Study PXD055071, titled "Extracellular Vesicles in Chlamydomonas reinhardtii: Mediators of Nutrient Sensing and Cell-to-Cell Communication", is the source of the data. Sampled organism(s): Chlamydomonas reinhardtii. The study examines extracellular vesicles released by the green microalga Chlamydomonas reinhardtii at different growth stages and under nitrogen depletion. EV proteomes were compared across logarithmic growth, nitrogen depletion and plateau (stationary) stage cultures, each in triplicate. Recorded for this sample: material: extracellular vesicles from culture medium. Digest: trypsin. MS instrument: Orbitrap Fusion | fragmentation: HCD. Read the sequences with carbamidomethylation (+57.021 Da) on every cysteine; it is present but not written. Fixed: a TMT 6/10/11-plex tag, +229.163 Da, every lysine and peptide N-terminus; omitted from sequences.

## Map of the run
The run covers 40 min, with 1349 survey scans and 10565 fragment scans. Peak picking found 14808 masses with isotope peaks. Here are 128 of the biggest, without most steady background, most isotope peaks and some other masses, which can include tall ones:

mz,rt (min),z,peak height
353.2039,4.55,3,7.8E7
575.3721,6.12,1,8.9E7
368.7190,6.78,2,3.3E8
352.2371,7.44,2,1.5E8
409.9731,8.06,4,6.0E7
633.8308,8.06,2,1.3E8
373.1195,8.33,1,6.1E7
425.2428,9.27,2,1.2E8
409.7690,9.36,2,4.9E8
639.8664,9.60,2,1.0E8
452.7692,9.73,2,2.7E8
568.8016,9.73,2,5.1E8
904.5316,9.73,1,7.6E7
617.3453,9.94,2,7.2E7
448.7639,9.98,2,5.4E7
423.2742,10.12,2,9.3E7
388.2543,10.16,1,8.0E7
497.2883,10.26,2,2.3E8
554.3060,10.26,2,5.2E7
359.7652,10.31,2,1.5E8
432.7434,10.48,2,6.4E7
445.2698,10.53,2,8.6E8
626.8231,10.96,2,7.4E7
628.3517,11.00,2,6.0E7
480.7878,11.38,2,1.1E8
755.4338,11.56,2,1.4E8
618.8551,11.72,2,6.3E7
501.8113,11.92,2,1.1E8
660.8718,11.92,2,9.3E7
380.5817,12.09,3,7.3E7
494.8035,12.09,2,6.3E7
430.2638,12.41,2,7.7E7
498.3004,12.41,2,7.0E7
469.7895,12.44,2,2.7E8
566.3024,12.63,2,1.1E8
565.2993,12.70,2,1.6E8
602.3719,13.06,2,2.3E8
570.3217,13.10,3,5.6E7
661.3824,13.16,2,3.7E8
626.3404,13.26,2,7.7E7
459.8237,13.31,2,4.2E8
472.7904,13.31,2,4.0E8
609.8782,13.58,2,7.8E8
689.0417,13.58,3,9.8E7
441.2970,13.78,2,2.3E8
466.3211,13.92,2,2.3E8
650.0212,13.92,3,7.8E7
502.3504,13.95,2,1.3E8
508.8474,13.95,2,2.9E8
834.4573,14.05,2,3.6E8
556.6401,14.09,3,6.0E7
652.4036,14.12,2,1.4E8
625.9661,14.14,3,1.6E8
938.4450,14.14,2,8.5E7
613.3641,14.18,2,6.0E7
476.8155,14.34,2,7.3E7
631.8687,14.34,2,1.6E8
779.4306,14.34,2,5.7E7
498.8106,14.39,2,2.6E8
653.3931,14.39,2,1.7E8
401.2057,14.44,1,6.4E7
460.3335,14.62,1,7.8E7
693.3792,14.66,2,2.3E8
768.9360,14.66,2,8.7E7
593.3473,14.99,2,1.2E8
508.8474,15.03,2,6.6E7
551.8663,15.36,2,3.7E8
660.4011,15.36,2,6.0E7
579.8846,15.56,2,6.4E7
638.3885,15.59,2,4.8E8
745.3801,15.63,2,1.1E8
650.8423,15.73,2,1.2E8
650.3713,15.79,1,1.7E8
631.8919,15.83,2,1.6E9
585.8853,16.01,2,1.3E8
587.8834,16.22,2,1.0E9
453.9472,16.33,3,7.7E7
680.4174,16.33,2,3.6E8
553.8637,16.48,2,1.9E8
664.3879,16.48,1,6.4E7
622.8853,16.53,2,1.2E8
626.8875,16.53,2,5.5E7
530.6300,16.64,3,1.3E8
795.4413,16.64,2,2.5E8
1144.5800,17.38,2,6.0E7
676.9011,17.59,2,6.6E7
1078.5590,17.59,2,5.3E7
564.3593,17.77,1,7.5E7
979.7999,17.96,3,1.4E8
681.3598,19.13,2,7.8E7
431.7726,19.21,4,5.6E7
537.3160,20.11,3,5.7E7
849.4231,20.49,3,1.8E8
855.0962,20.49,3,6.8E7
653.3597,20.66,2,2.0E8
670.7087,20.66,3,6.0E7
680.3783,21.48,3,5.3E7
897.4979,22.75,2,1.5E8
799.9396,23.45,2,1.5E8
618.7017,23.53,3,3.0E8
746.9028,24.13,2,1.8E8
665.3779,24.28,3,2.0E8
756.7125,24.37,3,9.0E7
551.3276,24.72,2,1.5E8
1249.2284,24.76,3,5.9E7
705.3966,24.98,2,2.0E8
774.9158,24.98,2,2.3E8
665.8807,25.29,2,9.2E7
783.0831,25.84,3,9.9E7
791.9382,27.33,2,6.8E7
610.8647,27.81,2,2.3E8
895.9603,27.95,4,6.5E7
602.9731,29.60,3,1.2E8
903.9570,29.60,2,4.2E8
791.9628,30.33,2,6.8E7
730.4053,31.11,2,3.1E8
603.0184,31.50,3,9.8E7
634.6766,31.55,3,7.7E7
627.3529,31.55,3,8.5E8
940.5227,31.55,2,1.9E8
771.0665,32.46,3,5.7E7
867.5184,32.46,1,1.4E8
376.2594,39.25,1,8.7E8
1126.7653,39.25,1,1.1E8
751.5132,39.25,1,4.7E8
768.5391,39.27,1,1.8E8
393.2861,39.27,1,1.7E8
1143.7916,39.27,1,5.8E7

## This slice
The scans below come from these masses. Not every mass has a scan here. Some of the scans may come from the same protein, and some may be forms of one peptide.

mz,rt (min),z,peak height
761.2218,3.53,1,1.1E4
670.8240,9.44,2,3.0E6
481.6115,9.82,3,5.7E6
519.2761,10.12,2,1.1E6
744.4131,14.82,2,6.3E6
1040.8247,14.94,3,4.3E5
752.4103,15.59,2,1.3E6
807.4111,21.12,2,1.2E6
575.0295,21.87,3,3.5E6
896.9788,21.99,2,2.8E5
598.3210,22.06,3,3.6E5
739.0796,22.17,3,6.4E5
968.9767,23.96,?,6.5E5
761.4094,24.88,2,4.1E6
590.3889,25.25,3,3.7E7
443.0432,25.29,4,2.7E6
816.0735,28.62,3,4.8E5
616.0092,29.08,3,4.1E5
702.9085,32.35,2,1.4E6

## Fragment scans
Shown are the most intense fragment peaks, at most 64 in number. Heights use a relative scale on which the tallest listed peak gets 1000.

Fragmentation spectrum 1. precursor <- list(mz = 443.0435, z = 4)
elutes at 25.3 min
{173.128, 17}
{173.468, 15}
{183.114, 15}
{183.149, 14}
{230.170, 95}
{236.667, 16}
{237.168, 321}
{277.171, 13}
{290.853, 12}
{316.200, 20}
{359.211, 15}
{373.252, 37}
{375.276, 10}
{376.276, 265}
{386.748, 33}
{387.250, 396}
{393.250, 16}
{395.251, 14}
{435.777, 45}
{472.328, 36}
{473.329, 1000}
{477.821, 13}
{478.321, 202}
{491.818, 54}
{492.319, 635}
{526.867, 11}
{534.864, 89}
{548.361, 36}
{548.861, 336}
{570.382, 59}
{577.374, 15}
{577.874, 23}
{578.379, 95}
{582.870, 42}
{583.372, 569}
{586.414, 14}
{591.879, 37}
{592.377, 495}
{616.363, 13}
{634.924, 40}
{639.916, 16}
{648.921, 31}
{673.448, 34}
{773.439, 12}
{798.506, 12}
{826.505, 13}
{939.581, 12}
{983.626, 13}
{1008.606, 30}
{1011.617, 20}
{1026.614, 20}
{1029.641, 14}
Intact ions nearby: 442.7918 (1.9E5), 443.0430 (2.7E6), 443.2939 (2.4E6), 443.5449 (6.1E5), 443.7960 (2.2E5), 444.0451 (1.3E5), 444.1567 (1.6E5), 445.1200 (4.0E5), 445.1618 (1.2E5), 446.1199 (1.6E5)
Explained peaks: 230.170 tag ion, 237.168 y2^2, 359.211 b1, 376.276 y1, 387.250 b3^2, 435.777 b4^2, 473.329 y2, 492.319 b5^2, 548.861 b6^2, 583.372 b7-H2O^2, 586.414 y3, 592.377 b7^2, 639.916 b8-H2O^2, 648.921 b8^2, 673.448 y4, 983.626 b5
Putative peptide: EGKPLISLPK (confidence 99%)

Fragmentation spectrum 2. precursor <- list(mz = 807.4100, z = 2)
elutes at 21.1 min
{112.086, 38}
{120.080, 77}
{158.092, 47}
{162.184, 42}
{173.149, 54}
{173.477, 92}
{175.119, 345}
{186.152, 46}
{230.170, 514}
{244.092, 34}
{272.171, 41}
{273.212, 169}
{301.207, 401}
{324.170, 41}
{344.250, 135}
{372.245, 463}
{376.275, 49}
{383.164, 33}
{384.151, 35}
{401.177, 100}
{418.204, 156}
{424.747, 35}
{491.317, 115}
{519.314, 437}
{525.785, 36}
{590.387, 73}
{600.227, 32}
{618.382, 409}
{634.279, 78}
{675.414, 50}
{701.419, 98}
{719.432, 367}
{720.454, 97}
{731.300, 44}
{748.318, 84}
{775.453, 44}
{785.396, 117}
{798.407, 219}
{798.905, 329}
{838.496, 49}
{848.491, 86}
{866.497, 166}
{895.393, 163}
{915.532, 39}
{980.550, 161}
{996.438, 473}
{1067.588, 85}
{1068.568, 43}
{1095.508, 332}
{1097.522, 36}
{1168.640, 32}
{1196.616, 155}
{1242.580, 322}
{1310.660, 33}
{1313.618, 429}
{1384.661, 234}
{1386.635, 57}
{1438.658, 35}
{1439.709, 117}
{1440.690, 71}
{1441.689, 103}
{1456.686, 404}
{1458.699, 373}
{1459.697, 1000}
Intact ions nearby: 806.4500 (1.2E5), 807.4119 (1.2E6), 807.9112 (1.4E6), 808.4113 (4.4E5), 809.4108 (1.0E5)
Explained peaks: 112.086 immonium R-NH3, 120.080 immonium F, 158.092 y1-NH3, 175.119 y1, 230.170 tag ion, 244.092 int. EN, 273.212 a1, 301.207 b1, 344.250 a2, 372.245 b2, 401.177 y3-NH3, 418.204 y3, 491.317 a3, 519.314 b3, 590.387 a4, 618.382 b4, 634.279 y5, 701.419 b5-H2O, 719.432 b5, 731.300 y6-NH3, 748.318 y6, 798.407 p-H2O^2, 798.905 p-NH3^2, 848.491 b6-H2O, 866.497 b6, 895.393 y7, 980.550 b7, 996.438 y8, 1095.508 y9, 1196.616 b9, 1242.580 y10, 1310.660 b10, 1313.618 y11, 1439.709 b11
Putative peptide: AAFVTFNSENER (confidence 99%)

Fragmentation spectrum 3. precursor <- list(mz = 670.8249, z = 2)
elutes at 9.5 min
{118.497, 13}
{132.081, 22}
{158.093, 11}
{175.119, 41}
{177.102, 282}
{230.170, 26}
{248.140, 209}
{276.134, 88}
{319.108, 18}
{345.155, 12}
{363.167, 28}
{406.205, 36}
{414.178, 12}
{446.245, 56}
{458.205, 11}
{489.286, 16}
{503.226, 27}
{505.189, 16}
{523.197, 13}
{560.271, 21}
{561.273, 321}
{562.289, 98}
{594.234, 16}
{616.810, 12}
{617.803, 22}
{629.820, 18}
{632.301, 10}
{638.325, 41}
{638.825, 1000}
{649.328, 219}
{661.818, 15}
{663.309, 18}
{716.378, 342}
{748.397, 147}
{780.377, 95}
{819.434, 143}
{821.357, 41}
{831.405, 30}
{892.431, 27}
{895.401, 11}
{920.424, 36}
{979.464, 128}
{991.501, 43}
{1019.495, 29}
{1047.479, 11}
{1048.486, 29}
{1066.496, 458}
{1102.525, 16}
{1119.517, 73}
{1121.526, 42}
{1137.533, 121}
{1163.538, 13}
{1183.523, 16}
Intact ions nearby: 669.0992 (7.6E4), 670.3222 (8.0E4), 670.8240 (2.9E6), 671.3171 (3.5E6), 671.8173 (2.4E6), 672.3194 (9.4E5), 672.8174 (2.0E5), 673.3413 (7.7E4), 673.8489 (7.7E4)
Explained peaks: 158.093 y1-NH3, 175.119 y1, 230.170 tag ion, 446.245 b2, 561.273 b3, 638.825 p-CH4SO^2, 661.818 p-H2O^2, 716.378 y6-CH4SO, 780.377 y6, 821.357 b5, 831.405 y7-CH4SO, 892.431 a6, 895.401 y7, 920.424 b6, 991.501 a7, 1019.495 b7, 1102.525 b8-CH4SO
Putative peptide: TDDPM(+31.99)VVM(+15.99)R (confidence 40%) / other (confidence 60%)

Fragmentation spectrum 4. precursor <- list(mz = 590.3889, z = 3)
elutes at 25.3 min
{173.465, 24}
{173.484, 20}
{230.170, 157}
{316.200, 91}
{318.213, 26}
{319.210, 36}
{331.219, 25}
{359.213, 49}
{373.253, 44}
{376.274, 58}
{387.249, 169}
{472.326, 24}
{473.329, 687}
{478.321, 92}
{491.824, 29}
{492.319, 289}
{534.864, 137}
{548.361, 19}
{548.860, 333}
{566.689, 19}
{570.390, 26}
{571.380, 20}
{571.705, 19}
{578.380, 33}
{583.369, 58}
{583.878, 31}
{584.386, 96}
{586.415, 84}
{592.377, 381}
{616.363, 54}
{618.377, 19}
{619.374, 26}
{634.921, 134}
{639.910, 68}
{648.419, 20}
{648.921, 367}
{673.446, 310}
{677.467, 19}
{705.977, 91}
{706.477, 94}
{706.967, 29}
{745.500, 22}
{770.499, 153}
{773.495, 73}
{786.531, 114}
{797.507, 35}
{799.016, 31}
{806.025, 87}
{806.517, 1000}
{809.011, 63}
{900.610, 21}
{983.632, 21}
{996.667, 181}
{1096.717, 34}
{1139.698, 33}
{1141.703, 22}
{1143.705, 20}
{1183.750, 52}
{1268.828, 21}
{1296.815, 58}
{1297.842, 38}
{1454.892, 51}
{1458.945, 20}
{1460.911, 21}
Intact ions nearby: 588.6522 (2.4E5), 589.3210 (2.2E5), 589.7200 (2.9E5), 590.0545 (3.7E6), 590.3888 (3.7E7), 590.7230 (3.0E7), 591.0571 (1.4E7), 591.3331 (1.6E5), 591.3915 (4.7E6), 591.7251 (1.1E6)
Same neutral mass as scan 1, in a different charge state and at about the same time. Recurring here: that scan's b5^2, b6^2, b7^2, b8^2, y1, y2, y3 and y4.
Explained peaks: 230.170 tag ion, 331.219 a1, 359.213 b1, 376.274 y1, 387.249 b3^2, 473.329 y2, 492.319 b5^2, 548.860 b6^2, 583.369 b7-H2O^2, 584.386 p-H2O^3, 586.415 y3, 592.377 b7^2, 639.910 b8-H2O^2, 648.921 b8^2, 673.446 y4, 677.467 y8^2, 705.977 y9^2, 706.477 y9^2 M+1, 745.500 a3, 773.495 b3, 786.531 y5, 983.632 b5, 996.667 y7, 1096.717 b6, 1183.750 b7
Putative peptide: EGKPLISLPK (confidence 99%)

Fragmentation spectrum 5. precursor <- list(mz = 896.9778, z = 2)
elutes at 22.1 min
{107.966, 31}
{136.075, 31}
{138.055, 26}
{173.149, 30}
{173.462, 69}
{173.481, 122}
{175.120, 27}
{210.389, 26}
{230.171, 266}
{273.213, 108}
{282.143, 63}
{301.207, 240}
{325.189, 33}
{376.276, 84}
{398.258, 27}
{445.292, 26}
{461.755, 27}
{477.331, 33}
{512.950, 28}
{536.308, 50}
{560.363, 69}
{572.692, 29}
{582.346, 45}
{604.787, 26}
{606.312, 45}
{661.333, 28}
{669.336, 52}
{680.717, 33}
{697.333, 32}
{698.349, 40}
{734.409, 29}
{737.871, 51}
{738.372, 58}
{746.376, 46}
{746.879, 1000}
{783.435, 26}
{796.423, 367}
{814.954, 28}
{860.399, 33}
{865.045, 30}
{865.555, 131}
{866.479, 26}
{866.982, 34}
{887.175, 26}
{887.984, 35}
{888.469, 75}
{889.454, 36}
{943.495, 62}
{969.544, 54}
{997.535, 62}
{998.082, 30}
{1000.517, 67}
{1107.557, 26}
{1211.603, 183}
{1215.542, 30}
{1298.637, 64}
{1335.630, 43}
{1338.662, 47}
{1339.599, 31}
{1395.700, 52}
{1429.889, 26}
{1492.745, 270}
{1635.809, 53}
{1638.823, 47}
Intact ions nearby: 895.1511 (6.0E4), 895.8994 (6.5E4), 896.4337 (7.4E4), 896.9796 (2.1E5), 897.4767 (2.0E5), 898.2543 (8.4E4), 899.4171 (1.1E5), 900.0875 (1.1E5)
Explained peaks: 136.075 immonium Y, 230.171 tag ion, 273.213 a1, 282.143 int. PPS, 301.207 b1, 376.276 y1, 398.258 b2, 536.308 y2, 582.346 b4, 606.312 y8^2, 698.349 y10^2, 737.871 y11-H2O^2, 738.372 y11-NH3^2, 746.879 y11^2, 796.423 y4, 887.984 p-H2O^2, 888.469 p-NH3^2, 943.495 y5, 969.544 a8, 997.535 b8, 1000.517 y6, 1211.603 y8, 1298.637 y9, 1395.700 y10, 1492.745 y11
Putative peptide: APPSPNGFPYCK (confidence 99%)

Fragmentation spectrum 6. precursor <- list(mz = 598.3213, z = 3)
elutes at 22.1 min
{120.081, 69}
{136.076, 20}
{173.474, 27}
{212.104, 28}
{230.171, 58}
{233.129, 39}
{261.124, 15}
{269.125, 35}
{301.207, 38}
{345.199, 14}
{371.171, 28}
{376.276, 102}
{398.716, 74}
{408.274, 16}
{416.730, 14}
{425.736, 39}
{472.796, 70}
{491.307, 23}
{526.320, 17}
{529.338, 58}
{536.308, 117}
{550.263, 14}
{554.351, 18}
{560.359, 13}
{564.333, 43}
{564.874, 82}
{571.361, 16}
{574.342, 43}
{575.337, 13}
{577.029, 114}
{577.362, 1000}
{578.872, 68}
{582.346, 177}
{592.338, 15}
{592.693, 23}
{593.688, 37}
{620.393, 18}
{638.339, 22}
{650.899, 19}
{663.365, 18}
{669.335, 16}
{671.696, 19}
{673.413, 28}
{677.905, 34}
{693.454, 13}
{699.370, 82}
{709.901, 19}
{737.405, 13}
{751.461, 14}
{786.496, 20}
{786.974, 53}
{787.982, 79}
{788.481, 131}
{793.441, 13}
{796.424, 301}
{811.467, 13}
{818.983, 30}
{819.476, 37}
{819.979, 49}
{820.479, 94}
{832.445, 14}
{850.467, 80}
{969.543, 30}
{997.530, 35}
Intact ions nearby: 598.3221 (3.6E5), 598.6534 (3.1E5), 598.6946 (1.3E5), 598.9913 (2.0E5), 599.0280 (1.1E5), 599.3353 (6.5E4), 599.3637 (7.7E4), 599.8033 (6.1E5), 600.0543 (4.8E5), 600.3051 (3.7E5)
The same neutral mass as scan 5, at another charge and at about the same time. Recurring here: scan 5's b1, b4, b8, y1, y2 and y4.
Explained peaks: 120.081 immonium F, 136.076 immonium Y, 230.171 tag ion, 269.125 int. PNG, 301.207 b1, 376.276 y1, 398.716 y4^2, 536.308 y2, 550.263 int. PPSPNG, 554.351 a4, 564.333 b4-H2O, 582.346 b4, 699.370 y3, 793.441 b6, 796.424 y4, 832.445 b7-H2O, 850.467 b7, 969.543 a8, 997.530 b8
Putative peptide: APPSPNGFPYCK (confidence 99%)

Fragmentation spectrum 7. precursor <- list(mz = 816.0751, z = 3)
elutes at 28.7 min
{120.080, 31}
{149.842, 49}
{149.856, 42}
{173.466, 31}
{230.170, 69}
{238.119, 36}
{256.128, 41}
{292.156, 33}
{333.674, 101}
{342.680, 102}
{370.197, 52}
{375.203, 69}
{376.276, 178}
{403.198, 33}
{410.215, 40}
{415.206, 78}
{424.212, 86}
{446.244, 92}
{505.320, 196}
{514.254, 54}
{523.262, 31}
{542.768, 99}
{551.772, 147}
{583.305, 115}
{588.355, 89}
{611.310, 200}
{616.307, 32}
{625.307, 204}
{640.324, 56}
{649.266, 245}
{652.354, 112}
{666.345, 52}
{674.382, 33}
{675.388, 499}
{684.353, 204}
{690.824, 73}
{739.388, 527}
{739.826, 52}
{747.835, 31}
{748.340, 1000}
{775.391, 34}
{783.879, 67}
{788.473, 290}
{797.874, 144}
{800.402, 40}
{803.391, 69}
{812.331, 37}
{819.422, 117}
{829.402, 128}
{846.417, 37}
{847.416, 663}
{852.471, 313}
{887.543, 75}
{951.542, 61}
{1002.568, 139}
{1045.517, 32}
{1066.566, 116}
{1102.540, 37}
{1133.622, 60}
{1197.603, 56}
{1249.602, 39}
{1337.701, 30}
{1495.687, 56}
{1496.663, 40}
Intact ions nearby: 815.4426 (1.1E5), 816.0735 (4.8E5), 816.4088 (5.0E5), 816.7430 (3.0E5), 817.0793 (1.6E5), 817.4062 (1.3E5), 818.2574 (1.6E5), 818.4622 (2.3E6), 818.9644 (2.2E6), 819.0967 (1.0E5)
Explained peaks: 120.080 immonium F, 230.170 tag ion, 238.119 int. PTG-H2O, 256.128 int. PTG, 292.156 b3^2, 333.674 b4-H2O^2, 342.680 b4^2, 370.197 y4^2, 376.276 y1, 403.198 int. PTGF, 415.206 b5-H2O^2, 424.212 b5^2, 446.244 b2, 505.320 y2, 514.254 b7-H2O^2, 523.262 b7^2, 542.768 b8-H2O^2, 551.772 b8^2, 583.305 b3, 588.355 y3-CH4SO, 616.307 b9-H2O^2, 625.307 b9^2, 649.266 int. PTGFMD, 652.354 y3, 666.345 b4-H2O, 675.388 y4-CH4SO, 684.353 b4, 690.824 b10^2, 739.388 y4, 748.340 b11^2, 788.473 y5-CH4SO, 797.874 b12^2, 800.402 y12^2, 819.422 a5, 829.402 b5-H2O, 847.416 b5, 852.471 y5, 887.543 y6-CH4SO, 951.542 y6, 1002.568 y7-CH4SO, 1045.517 b7, 1066.566 y7, 1102.540 b8, 1197.603 y8, 1249.602 b9, 1337.701 y10-CH4SO, 1495.687 b11
Putative peptide: TDHTYPTGFMDVISM(+15.99)EK (confidence 99%)

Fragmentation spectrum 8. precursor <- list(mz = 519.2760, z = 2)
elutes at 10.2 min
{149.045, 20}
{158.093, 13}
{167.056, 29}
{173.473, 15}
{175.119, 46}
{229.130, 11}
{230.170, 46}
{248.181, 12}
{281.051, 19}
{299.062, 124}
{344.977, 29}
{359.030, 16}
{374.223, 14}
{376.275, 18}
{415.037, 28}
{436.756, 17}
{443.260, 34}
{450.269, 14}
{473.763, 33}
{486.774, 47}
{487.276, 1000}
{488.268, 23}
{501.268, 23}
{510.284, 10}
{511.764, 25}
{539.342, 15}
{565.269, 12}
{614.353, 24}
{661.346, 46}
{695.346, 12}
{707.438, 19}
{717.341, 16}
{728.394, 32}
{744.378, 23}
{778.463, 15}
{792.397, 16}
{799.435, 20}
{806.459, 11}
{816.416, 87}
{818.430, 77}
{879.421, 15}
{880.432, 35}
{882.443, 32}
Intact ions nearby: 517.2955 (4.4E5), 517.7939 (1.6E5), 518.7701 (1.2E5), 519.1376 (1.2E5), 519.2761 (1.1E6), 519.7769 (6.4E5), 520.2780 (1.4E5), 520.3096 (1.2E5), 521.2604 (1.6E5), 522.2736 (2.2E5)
Explained peaks: 158.093 y1-NH3, 175.119 y1, 229.130 y2-NH3, 230.170 tag ion, 487.276 p-CH4SO^2, 501.268 b3-CH4SO, 565.269 b3, 614.353 b4-CH4SO, 661.346 y6, 728.394 b5-CH4SO, 792.397 b5, 799.435 b6-CH4SO
Putative peptide: M(+15.99)GMLNAR (confidence 85%) / other (confidence 15%)

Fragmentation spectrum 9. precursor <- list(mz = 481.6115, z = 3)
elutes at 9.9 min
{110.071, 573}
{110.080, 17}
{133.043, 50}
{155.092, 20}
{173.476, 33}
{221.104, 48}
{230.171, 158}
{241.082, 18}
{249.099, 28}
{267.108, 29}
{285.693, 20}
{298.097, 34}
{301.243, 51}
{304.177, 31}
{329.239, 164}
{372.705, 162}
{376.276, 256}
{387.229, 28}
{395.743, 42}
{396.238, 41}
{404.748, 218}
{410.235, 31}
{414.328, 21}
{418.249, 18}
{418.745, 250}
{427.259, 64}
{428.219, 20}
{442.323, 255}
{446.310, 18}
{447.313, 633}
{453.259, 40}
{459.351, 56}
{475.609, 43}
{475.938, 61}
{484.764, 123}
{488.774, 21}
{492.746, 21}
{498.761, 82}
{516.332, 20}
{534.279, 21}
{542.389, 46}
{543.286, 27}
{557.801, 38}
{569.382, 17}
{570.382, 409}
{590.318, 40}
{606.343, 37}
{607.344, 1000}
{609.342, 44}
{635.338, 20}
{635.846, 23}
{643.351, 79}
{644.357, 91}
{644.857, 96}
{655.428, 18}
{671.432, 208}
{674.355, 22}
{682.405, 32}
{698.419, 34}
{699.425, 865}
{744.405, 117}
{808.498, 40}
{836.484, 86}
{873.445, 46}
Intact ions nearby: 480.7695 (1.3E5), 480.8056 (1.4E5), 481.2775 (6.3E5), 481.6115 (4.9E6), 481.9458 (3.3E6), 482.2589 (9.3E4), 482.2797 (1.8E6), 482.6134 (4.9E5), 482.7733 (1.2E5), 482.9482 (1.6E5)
Explained peaks: 110.071 immonium H, 133.043 immonium C(cam), 230.171 tag ion, 249.099 int. EH-H2O, 267.108 int. EH, 298.097 int. HC, 301.243 a1, 304.177 y3^2, 329.239 b1, 372.705 y4^2, 376.276 y1, 410.235 b5-NH3^2, 414.328 a2, 418.745 b5^2, 428.219 y5-H2O^2, 442.323 b2, 447.313 y2, 475.609 p-H2O^3, 475.938 p-NH3^3, 492.746 y6-NH3^2, 498.761 b6^2, 534.279 b7^2, 542.389 a3, 557.801 y7^2, 570.382 b3, 590.318 y3-NH3, 607.344 y3, 671.432 a4, 682.405 b4-NH3, 699.425 b4, 744.405 y4, 836.484 b5, 873.445 y5
Putative peptide: VIQEHCAK (confidence 99%)

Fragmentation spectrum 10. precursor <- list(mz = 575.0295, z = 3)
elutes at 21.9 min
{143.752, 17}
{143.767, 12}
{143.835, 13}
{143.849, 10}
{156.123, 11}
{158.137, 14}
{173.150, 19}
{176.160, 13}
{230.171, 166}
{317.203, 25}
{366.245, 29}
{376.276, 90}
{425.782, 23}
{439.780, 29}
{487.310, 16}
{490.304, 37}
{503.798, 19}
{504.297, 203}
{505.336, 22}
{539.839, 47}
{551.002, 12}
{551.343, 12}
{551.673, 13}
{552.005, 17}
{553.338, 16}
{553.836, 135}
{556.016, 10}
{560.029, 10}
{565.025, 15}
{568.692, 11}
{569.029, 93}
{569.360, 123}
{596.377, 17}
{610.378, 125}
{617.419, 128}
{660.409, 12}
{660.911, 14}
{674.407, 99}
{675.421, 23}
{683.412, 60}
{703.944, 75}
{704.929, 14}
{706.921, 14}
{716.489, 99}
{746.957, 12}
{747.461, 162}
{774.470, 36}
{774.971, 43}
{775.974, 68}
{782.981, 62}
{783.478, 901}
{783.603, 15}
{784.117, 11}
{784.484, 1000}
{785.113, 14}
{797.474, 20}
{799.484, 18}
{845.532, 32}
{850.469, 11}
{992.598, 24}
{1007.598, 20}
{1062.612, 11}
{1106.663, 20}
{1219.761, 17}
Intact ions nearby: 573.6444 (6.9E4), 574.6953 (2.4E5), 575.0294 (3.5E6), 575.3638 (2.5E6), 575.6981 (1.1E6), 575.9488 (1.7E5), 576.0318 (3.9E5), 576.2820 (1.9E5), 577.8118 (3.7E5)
Explained peaks: 230.171 tag ion, 317.203 b1, 366.245 b3^2, 376.276 y1, 439.780 b4^2, 487.310 y2-NH3, 504.297 b5^2, 553.836 b6^2, 569.029 p-H2O^3, 569.360 p-NH3^3, 610.378 b7^2, 617.419 y3, 674.407 b8^2, 703.944 y8^2, 716.489 y4, 845.532 y5, 992.598 y6, 1007.598 b5, 1106.663 b6
Putative peptide: SGKFEVLQK (confidence 99%)

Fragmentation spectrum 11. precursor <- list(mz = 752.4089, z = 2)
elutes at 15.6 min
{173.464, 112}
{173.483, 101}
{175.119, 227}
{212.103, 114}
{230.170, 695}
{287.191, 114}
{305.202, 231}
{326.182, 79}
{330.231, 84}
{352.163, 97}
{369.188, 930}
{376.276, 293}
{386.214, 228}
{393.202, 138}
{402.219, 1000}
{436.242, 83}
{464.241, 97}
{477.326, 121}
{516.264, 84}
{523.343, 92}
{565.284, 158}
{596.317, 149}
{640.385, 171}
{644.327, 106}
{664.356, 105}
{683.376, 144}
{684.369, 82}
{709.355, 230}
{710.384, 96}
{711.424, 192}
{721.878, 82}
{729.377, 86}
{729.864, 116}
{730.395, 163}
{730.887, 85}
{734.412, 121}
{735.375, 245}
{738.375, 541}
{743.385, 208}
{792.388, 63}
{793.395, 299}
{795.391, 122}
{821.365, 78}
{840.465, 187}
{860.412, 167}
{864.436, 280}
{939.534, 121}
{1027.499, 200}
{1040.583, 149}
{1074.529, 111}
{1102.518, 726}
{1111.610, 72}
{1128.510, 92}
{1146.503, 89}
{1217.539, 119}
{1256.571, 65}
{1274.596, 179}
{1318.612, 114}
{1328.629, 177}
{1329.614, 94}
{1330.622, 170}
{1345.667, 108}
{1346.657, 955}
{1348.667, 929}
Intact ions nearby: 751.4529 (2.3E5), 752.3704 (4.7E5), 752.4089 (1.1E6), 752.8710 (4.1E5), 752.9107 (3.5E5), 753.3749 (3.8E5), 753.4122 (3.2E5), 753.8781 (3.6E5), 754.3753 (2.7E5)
Explained peaks: 230.170 tag ion, 376.276 y1, 393.202 b1, 436.242 a2, 464.241 b2, 477.326 y2, 565.284 b3, 640.385 y3, 664.356 b4, 711.424 y4, 793.395 b5, 840.465 y5, 864.436 b6, 939.534 y6, 1027.499 b7, 1040.583 y7, 1111.610 y8
Putative peptide: M(+31.99)ATVEAYTK (confidence 90%)

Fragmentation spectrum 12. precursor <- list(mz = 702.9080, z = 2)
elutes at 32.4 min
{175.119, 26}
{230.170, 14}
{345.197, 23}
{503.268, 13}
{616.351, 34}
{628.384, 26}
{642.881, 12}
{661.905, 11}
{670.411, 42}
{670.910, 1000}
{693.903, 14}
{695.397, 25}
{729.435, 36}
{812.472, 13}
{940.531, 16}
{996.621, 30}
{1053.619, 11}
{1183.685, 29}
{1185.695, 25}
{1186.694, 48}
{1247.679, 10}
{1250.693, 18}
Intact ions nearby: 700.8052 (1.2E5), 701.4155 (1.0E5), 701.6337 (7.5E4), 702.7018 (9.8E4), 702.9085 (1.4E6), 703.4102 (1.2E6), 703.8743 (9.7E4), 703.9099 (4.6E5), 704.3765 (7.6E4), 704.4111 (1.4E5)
Explained peaks: 175.119 y1, 230.170 tag ion, 345.197 b1, 503.268 b3, 616.351 b4, 670.910 p-CH4SO^2, 693.903 p-H2O^2, 729.435 b5, 812.472 b6-CH4SO, 940.531 b7-CH4SO, 996.621 y9-CH4SO, 1053.619 b8-CH4SO
Putative peptide: DSALIM(+15.99)QLLR (confidence 90%)

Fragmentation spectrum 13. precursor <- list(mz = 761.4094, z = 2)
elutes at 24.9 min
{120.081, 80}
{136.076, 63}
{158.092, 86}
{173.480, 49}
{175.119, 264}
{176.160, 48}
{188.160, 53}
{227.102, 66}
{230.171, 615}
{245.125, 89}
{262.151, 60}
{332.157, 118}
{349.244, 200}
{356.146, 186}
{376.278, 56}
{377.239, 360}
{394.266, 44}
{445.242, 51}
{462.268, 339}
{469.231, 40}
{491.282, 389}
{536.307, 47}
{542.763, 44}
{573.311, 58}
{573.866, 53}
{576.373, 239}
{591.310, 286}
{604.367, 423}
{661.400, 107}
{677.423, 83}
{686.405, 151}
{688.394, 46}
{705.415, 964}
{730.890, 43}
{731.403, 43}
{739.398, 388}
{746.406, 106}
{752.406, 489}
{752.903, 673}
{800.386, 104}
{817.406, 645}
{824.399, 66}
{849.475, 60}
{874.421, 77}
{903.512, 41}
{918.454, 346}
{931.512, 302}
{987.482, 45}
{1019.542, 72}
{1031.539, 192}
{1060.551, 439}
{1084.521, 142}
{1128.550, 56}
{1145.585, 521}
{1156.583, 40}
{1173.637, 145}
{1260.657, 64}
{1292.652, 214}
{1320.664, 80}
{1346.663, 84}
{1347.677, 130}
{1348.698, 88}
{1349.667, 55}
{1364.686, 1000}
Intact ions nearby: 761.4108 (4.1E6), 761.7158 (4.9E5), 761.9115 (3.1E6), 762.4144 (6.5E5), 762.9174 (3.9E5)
Explained peaks: 120.081 immonium F, 158.092 y1-NH3, 175.119 y1, 227.102 int. PE, 230.171 tag ion, 245.125 y2-NH3, 262.151 y2, 332.157 y3-NH3, 349.244 a1, 356.146 int. PEE, 377.239 b1, 445.242 y4-NH3, 462.268 y4, 469.231 int. PEEL, 491.282 b2, 576.373 a3, 591.310 y5, 604.367 b3, 677.423 a4, 688.394 b4-NH3, 705.415 b4, 752.406 p-H2O^2, 752.903 p-NH3^2, 800.386 y7-NH3, 817.406 y7, 903.512 a6, 918.454 y8, 931.512 b6, 1031.539 y9, 1060.551 b7, 1128.550 y10-NH3, 1145.585 y10, 1173.637 b8
Putative peptide: FNLTPEELSSR (confidence 99%)

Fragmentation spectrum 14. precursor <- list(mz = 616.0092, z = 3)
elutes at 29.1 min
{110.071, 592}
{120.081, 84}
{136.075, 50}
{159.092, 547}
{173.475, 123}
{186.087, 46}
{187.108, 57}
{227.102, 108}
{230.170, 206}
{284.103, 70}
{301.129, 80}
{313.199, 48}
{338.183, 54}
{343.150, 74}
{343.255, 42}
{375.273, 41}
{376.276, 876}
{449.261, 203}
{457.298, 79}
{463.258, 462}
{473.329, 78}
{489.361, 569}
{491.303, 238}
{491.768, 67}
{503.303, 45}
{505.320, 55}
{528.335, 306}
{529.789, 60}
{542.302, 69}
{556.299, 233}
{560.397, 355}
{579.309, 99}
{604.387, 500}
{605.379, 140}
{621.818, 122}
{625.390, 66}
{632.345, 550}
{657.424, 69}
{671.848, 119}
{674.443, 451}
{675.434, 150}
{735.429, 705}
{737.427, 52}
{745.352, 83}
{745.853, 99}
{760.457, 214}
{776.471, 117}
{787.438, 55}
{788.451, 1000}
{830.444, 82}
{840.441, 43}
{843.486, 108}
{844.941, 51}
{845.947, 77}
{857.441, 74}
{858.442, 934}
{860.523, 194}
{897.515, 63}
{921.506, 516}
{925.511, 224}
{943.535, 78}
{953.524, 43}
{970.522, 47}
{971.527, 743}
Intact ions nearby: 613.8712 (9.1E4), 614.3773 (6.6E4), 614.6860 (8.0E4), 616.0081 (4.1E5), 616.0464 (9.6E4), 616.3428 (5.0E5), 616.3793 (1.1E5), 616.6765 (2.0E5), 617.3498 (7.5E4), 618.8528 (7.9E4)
Explained peaks: 110.071 immonium H, 136.075 immonium Y, 159.092 immonium W, 186.087 int. NA, 230.170 tag ion, 301.129 int. YH, 343.255 b1, 376.276 y1, 457.298 b2, 463.258 b6^2, 491.303 y2, 528.335 b3, 529.789 y6^2, 556.299 b7^2, 604.387 y3, 621.818 b8^2, 625.390 b4, 735.429 y4, 760.457 a5, 788.451 b5, 897.515 a6, 921.506 y5, 925.511 b6
Putative peptide: LNAPYHWMLDK (confidence 99%)

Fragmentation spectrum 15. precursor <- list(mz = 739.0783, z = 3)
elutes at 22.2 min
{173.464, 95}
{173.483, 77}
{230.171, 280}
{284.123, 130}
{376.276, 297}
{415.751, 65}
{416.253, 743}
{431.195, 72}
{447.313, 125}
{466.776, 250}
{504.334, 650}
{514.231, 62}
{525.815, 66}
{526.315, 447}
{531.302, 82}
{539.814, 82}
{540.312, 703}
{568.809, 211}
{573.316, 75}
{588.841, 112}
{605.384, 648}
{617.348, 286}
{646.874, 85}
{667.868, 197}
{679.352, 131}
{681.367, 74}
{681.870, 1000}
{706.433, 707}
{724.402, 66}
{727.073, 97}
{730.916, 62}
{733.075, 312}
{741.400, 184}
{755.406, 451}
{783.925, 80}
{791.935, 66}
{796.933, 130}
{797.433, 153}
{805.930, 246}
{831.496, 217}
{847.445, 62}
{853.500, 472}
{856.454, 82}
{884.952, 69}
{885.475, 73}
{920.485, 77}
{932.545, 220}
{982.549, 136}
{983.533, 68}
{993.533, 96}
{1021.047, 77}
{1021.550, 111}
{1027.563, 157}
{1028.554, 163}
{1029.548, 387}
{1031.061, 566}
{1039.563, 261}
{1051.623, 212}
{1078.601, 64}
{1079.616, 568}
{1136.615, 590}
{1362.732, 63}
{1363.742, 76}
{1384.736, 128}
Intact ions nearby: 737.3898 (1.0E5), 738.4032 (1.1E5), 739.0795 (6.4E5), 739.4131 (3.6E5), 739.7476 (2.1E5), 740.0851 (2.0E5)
Explained peaks: 230.171 tag ion, 284.123 int. PGE, 376.276 y1, 416.253 b3^2, 431.195 int. FPGE, 447.313 y2, 466.776 b4^2, 504.334 y3, 531.302 b5-H2O^2, 540.312 b5^2, 568.809 y9^2, 588.841 b6^2, 605.384 y4, 617.348 b7^2, 681.870 b8^2, 706.433 y5, 733.075 p-H2O^3, 755.406 b9^2, 805.930 b10^2, 831.496 b3, 847.445 b11-H2O^2, 853.500 y6, 856.454 b11^2, 920.485 b13^2, 932.545 b4, 982.549 y7, 1021.550 y8-H2O, 1039.563 y8, 1051.623 a5, 1079.616 b5, 1136.615 y9, 1362.732 b8, 1363.742 b8 M+1, 1384.736 y11
Putative peptide: KEDTFPGEFTTGAK (confidence 99%)

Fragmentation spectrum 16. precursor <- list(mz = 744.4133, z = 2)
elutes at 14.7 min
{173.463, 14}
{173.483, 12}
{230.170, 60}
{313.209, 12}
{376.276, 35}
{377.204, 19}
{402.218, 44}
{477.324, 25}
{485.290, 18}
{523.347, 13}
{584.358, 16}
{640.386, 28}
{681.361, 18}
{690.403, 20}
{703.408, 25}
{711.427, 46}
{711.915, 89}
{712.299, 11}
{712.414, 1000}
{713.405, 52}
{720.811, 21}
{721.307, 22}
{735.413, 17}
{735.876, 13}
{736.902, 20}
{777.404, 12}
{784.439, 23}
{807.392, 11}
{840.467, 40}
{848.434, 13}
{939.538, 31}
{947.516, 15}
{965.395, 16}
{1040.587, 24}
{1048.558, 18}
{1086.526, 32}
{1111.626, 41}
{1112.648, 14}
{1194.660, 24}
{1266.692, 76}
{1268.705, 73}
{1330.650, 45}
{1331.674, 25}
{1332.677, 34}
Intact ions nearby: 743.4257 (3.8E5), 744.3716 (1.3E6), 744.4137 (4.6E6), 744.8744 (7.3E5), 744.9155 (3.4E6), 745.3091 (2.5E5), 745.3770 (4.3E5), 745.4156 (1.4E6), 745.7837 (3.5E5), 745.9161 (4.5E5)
Relative to scan 11, this peptide measures about 15.99 Da lighter. The peaks in common include that scan's y1, y2, y3, y4, y5, y6, y7 and y8. Shifted by that mass: that scan's b1 to 377.204, b5 to 777.404, b6 to 848.434.
Explained peaks: 230.170 tag ion, 376.276 y1, 377.204 b1, 477.324 y2, 485.290 b3-CH4SO, 584.358 b4-CH4SO, 640.386 y3, 711.427 y4, 712.414 p-CH4SO^2, 713.405 b5-CH4SO, 735.413 p-H2O^2, 777.404 b5, 784.439 b6-CH4SO, 840.467 y5, 848.434 b6, 939.538 y6, 1040.587 y7, 1048.558 b8-CH4SO, 1111.626 y8
Putative peptide: M(+15.99)ATVEAYTK (confidence 90%)

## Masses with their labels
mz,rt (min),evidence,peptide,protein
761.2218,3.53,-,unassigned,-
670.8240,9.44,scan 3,TDDPM(+31.99)VVM(+15.99)R (only a guess),"cGMP-dependent protein kinase (A0A2K3CTP9), if the peptide is right"
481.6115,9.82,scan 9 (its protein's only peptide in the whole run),VIQEHCAK,GLN1 (rests on one peptide)
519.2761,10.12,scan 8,M(+15.99)GMLNAR,cGMP-dependent protein kinase (A0A2K3CTP9)
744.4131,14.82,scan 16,M(+15.99)ATVEAYTK,cGMP-dependent protein kinase (A0A2K3CTP9)
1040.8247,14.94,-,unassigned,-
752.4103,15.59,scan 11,M(+31.99)ATVEAYTK,cGMP-dependent protein kinase (A0A2K3CTP9)
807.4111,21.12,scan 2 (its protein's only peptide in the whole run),AAFVTFNSENER,RRM domain-containing protein (A0A2K3DPK2) (rests on one peptide)
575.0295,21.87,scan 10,SGKFEVLQK,cGMP-dependent protein kinase (A0A2K3CTP9)
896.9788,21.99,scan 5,APPSPNGFPYCK,Pherophorin domain-containing protein (A0A2K3E1H8)
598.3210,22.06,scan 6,APPSPNGFPYCK,Pherophorin domain-containing protein (A0A2K3E1H8)
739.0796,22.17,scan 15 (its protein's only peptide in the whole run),KEDTFPGEFTTGAK,Serpin domain-containing protein (A0A2K3CV60) (rests on one peptide)
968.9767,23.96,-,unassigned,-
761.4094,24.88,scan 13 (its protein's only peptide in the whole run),FNLTPEELSSR,Syntaxin 6 (Q8S4W5) (rests on one peptide)
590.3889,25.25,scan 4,EGKPLISLPK,40S ribosomal protein S4 (A8IMP6)
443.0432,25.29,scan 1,EGKPLISLPK,40S ribosomal protein S4 (A8IMP6)
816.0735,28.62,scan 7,TDHTYPTGFMDVISM(+15.99)EK,40S ribosomal protein S4 (A8IMP6)
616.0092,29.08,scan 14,LNAPYHWMLDK,40S ribosomal protein S4 (A8IMP6)
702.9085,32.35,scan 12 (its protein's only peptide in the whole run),DSALIM(+15.99)QLLR,erb14 (rests on one peptide)

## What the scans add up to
- Scans 1, 4, 7 and 14: 3 peptides of 40S ribosomal protein S4 (CHLRE_06g308250v5, A8IMP6). These scans cover residues 12-22, 78-94 and 231-240 of its 261 residues.
- Scans 8, 10, 11 and 16: 3 peptides of cGMP-dependent protein kinase (CHLRE_16g663200v5, A0A2K3CTP9). These scans cover residues 91-99, 250-258 and 631-637 of its 707 residues. Scan 3 may belong here too.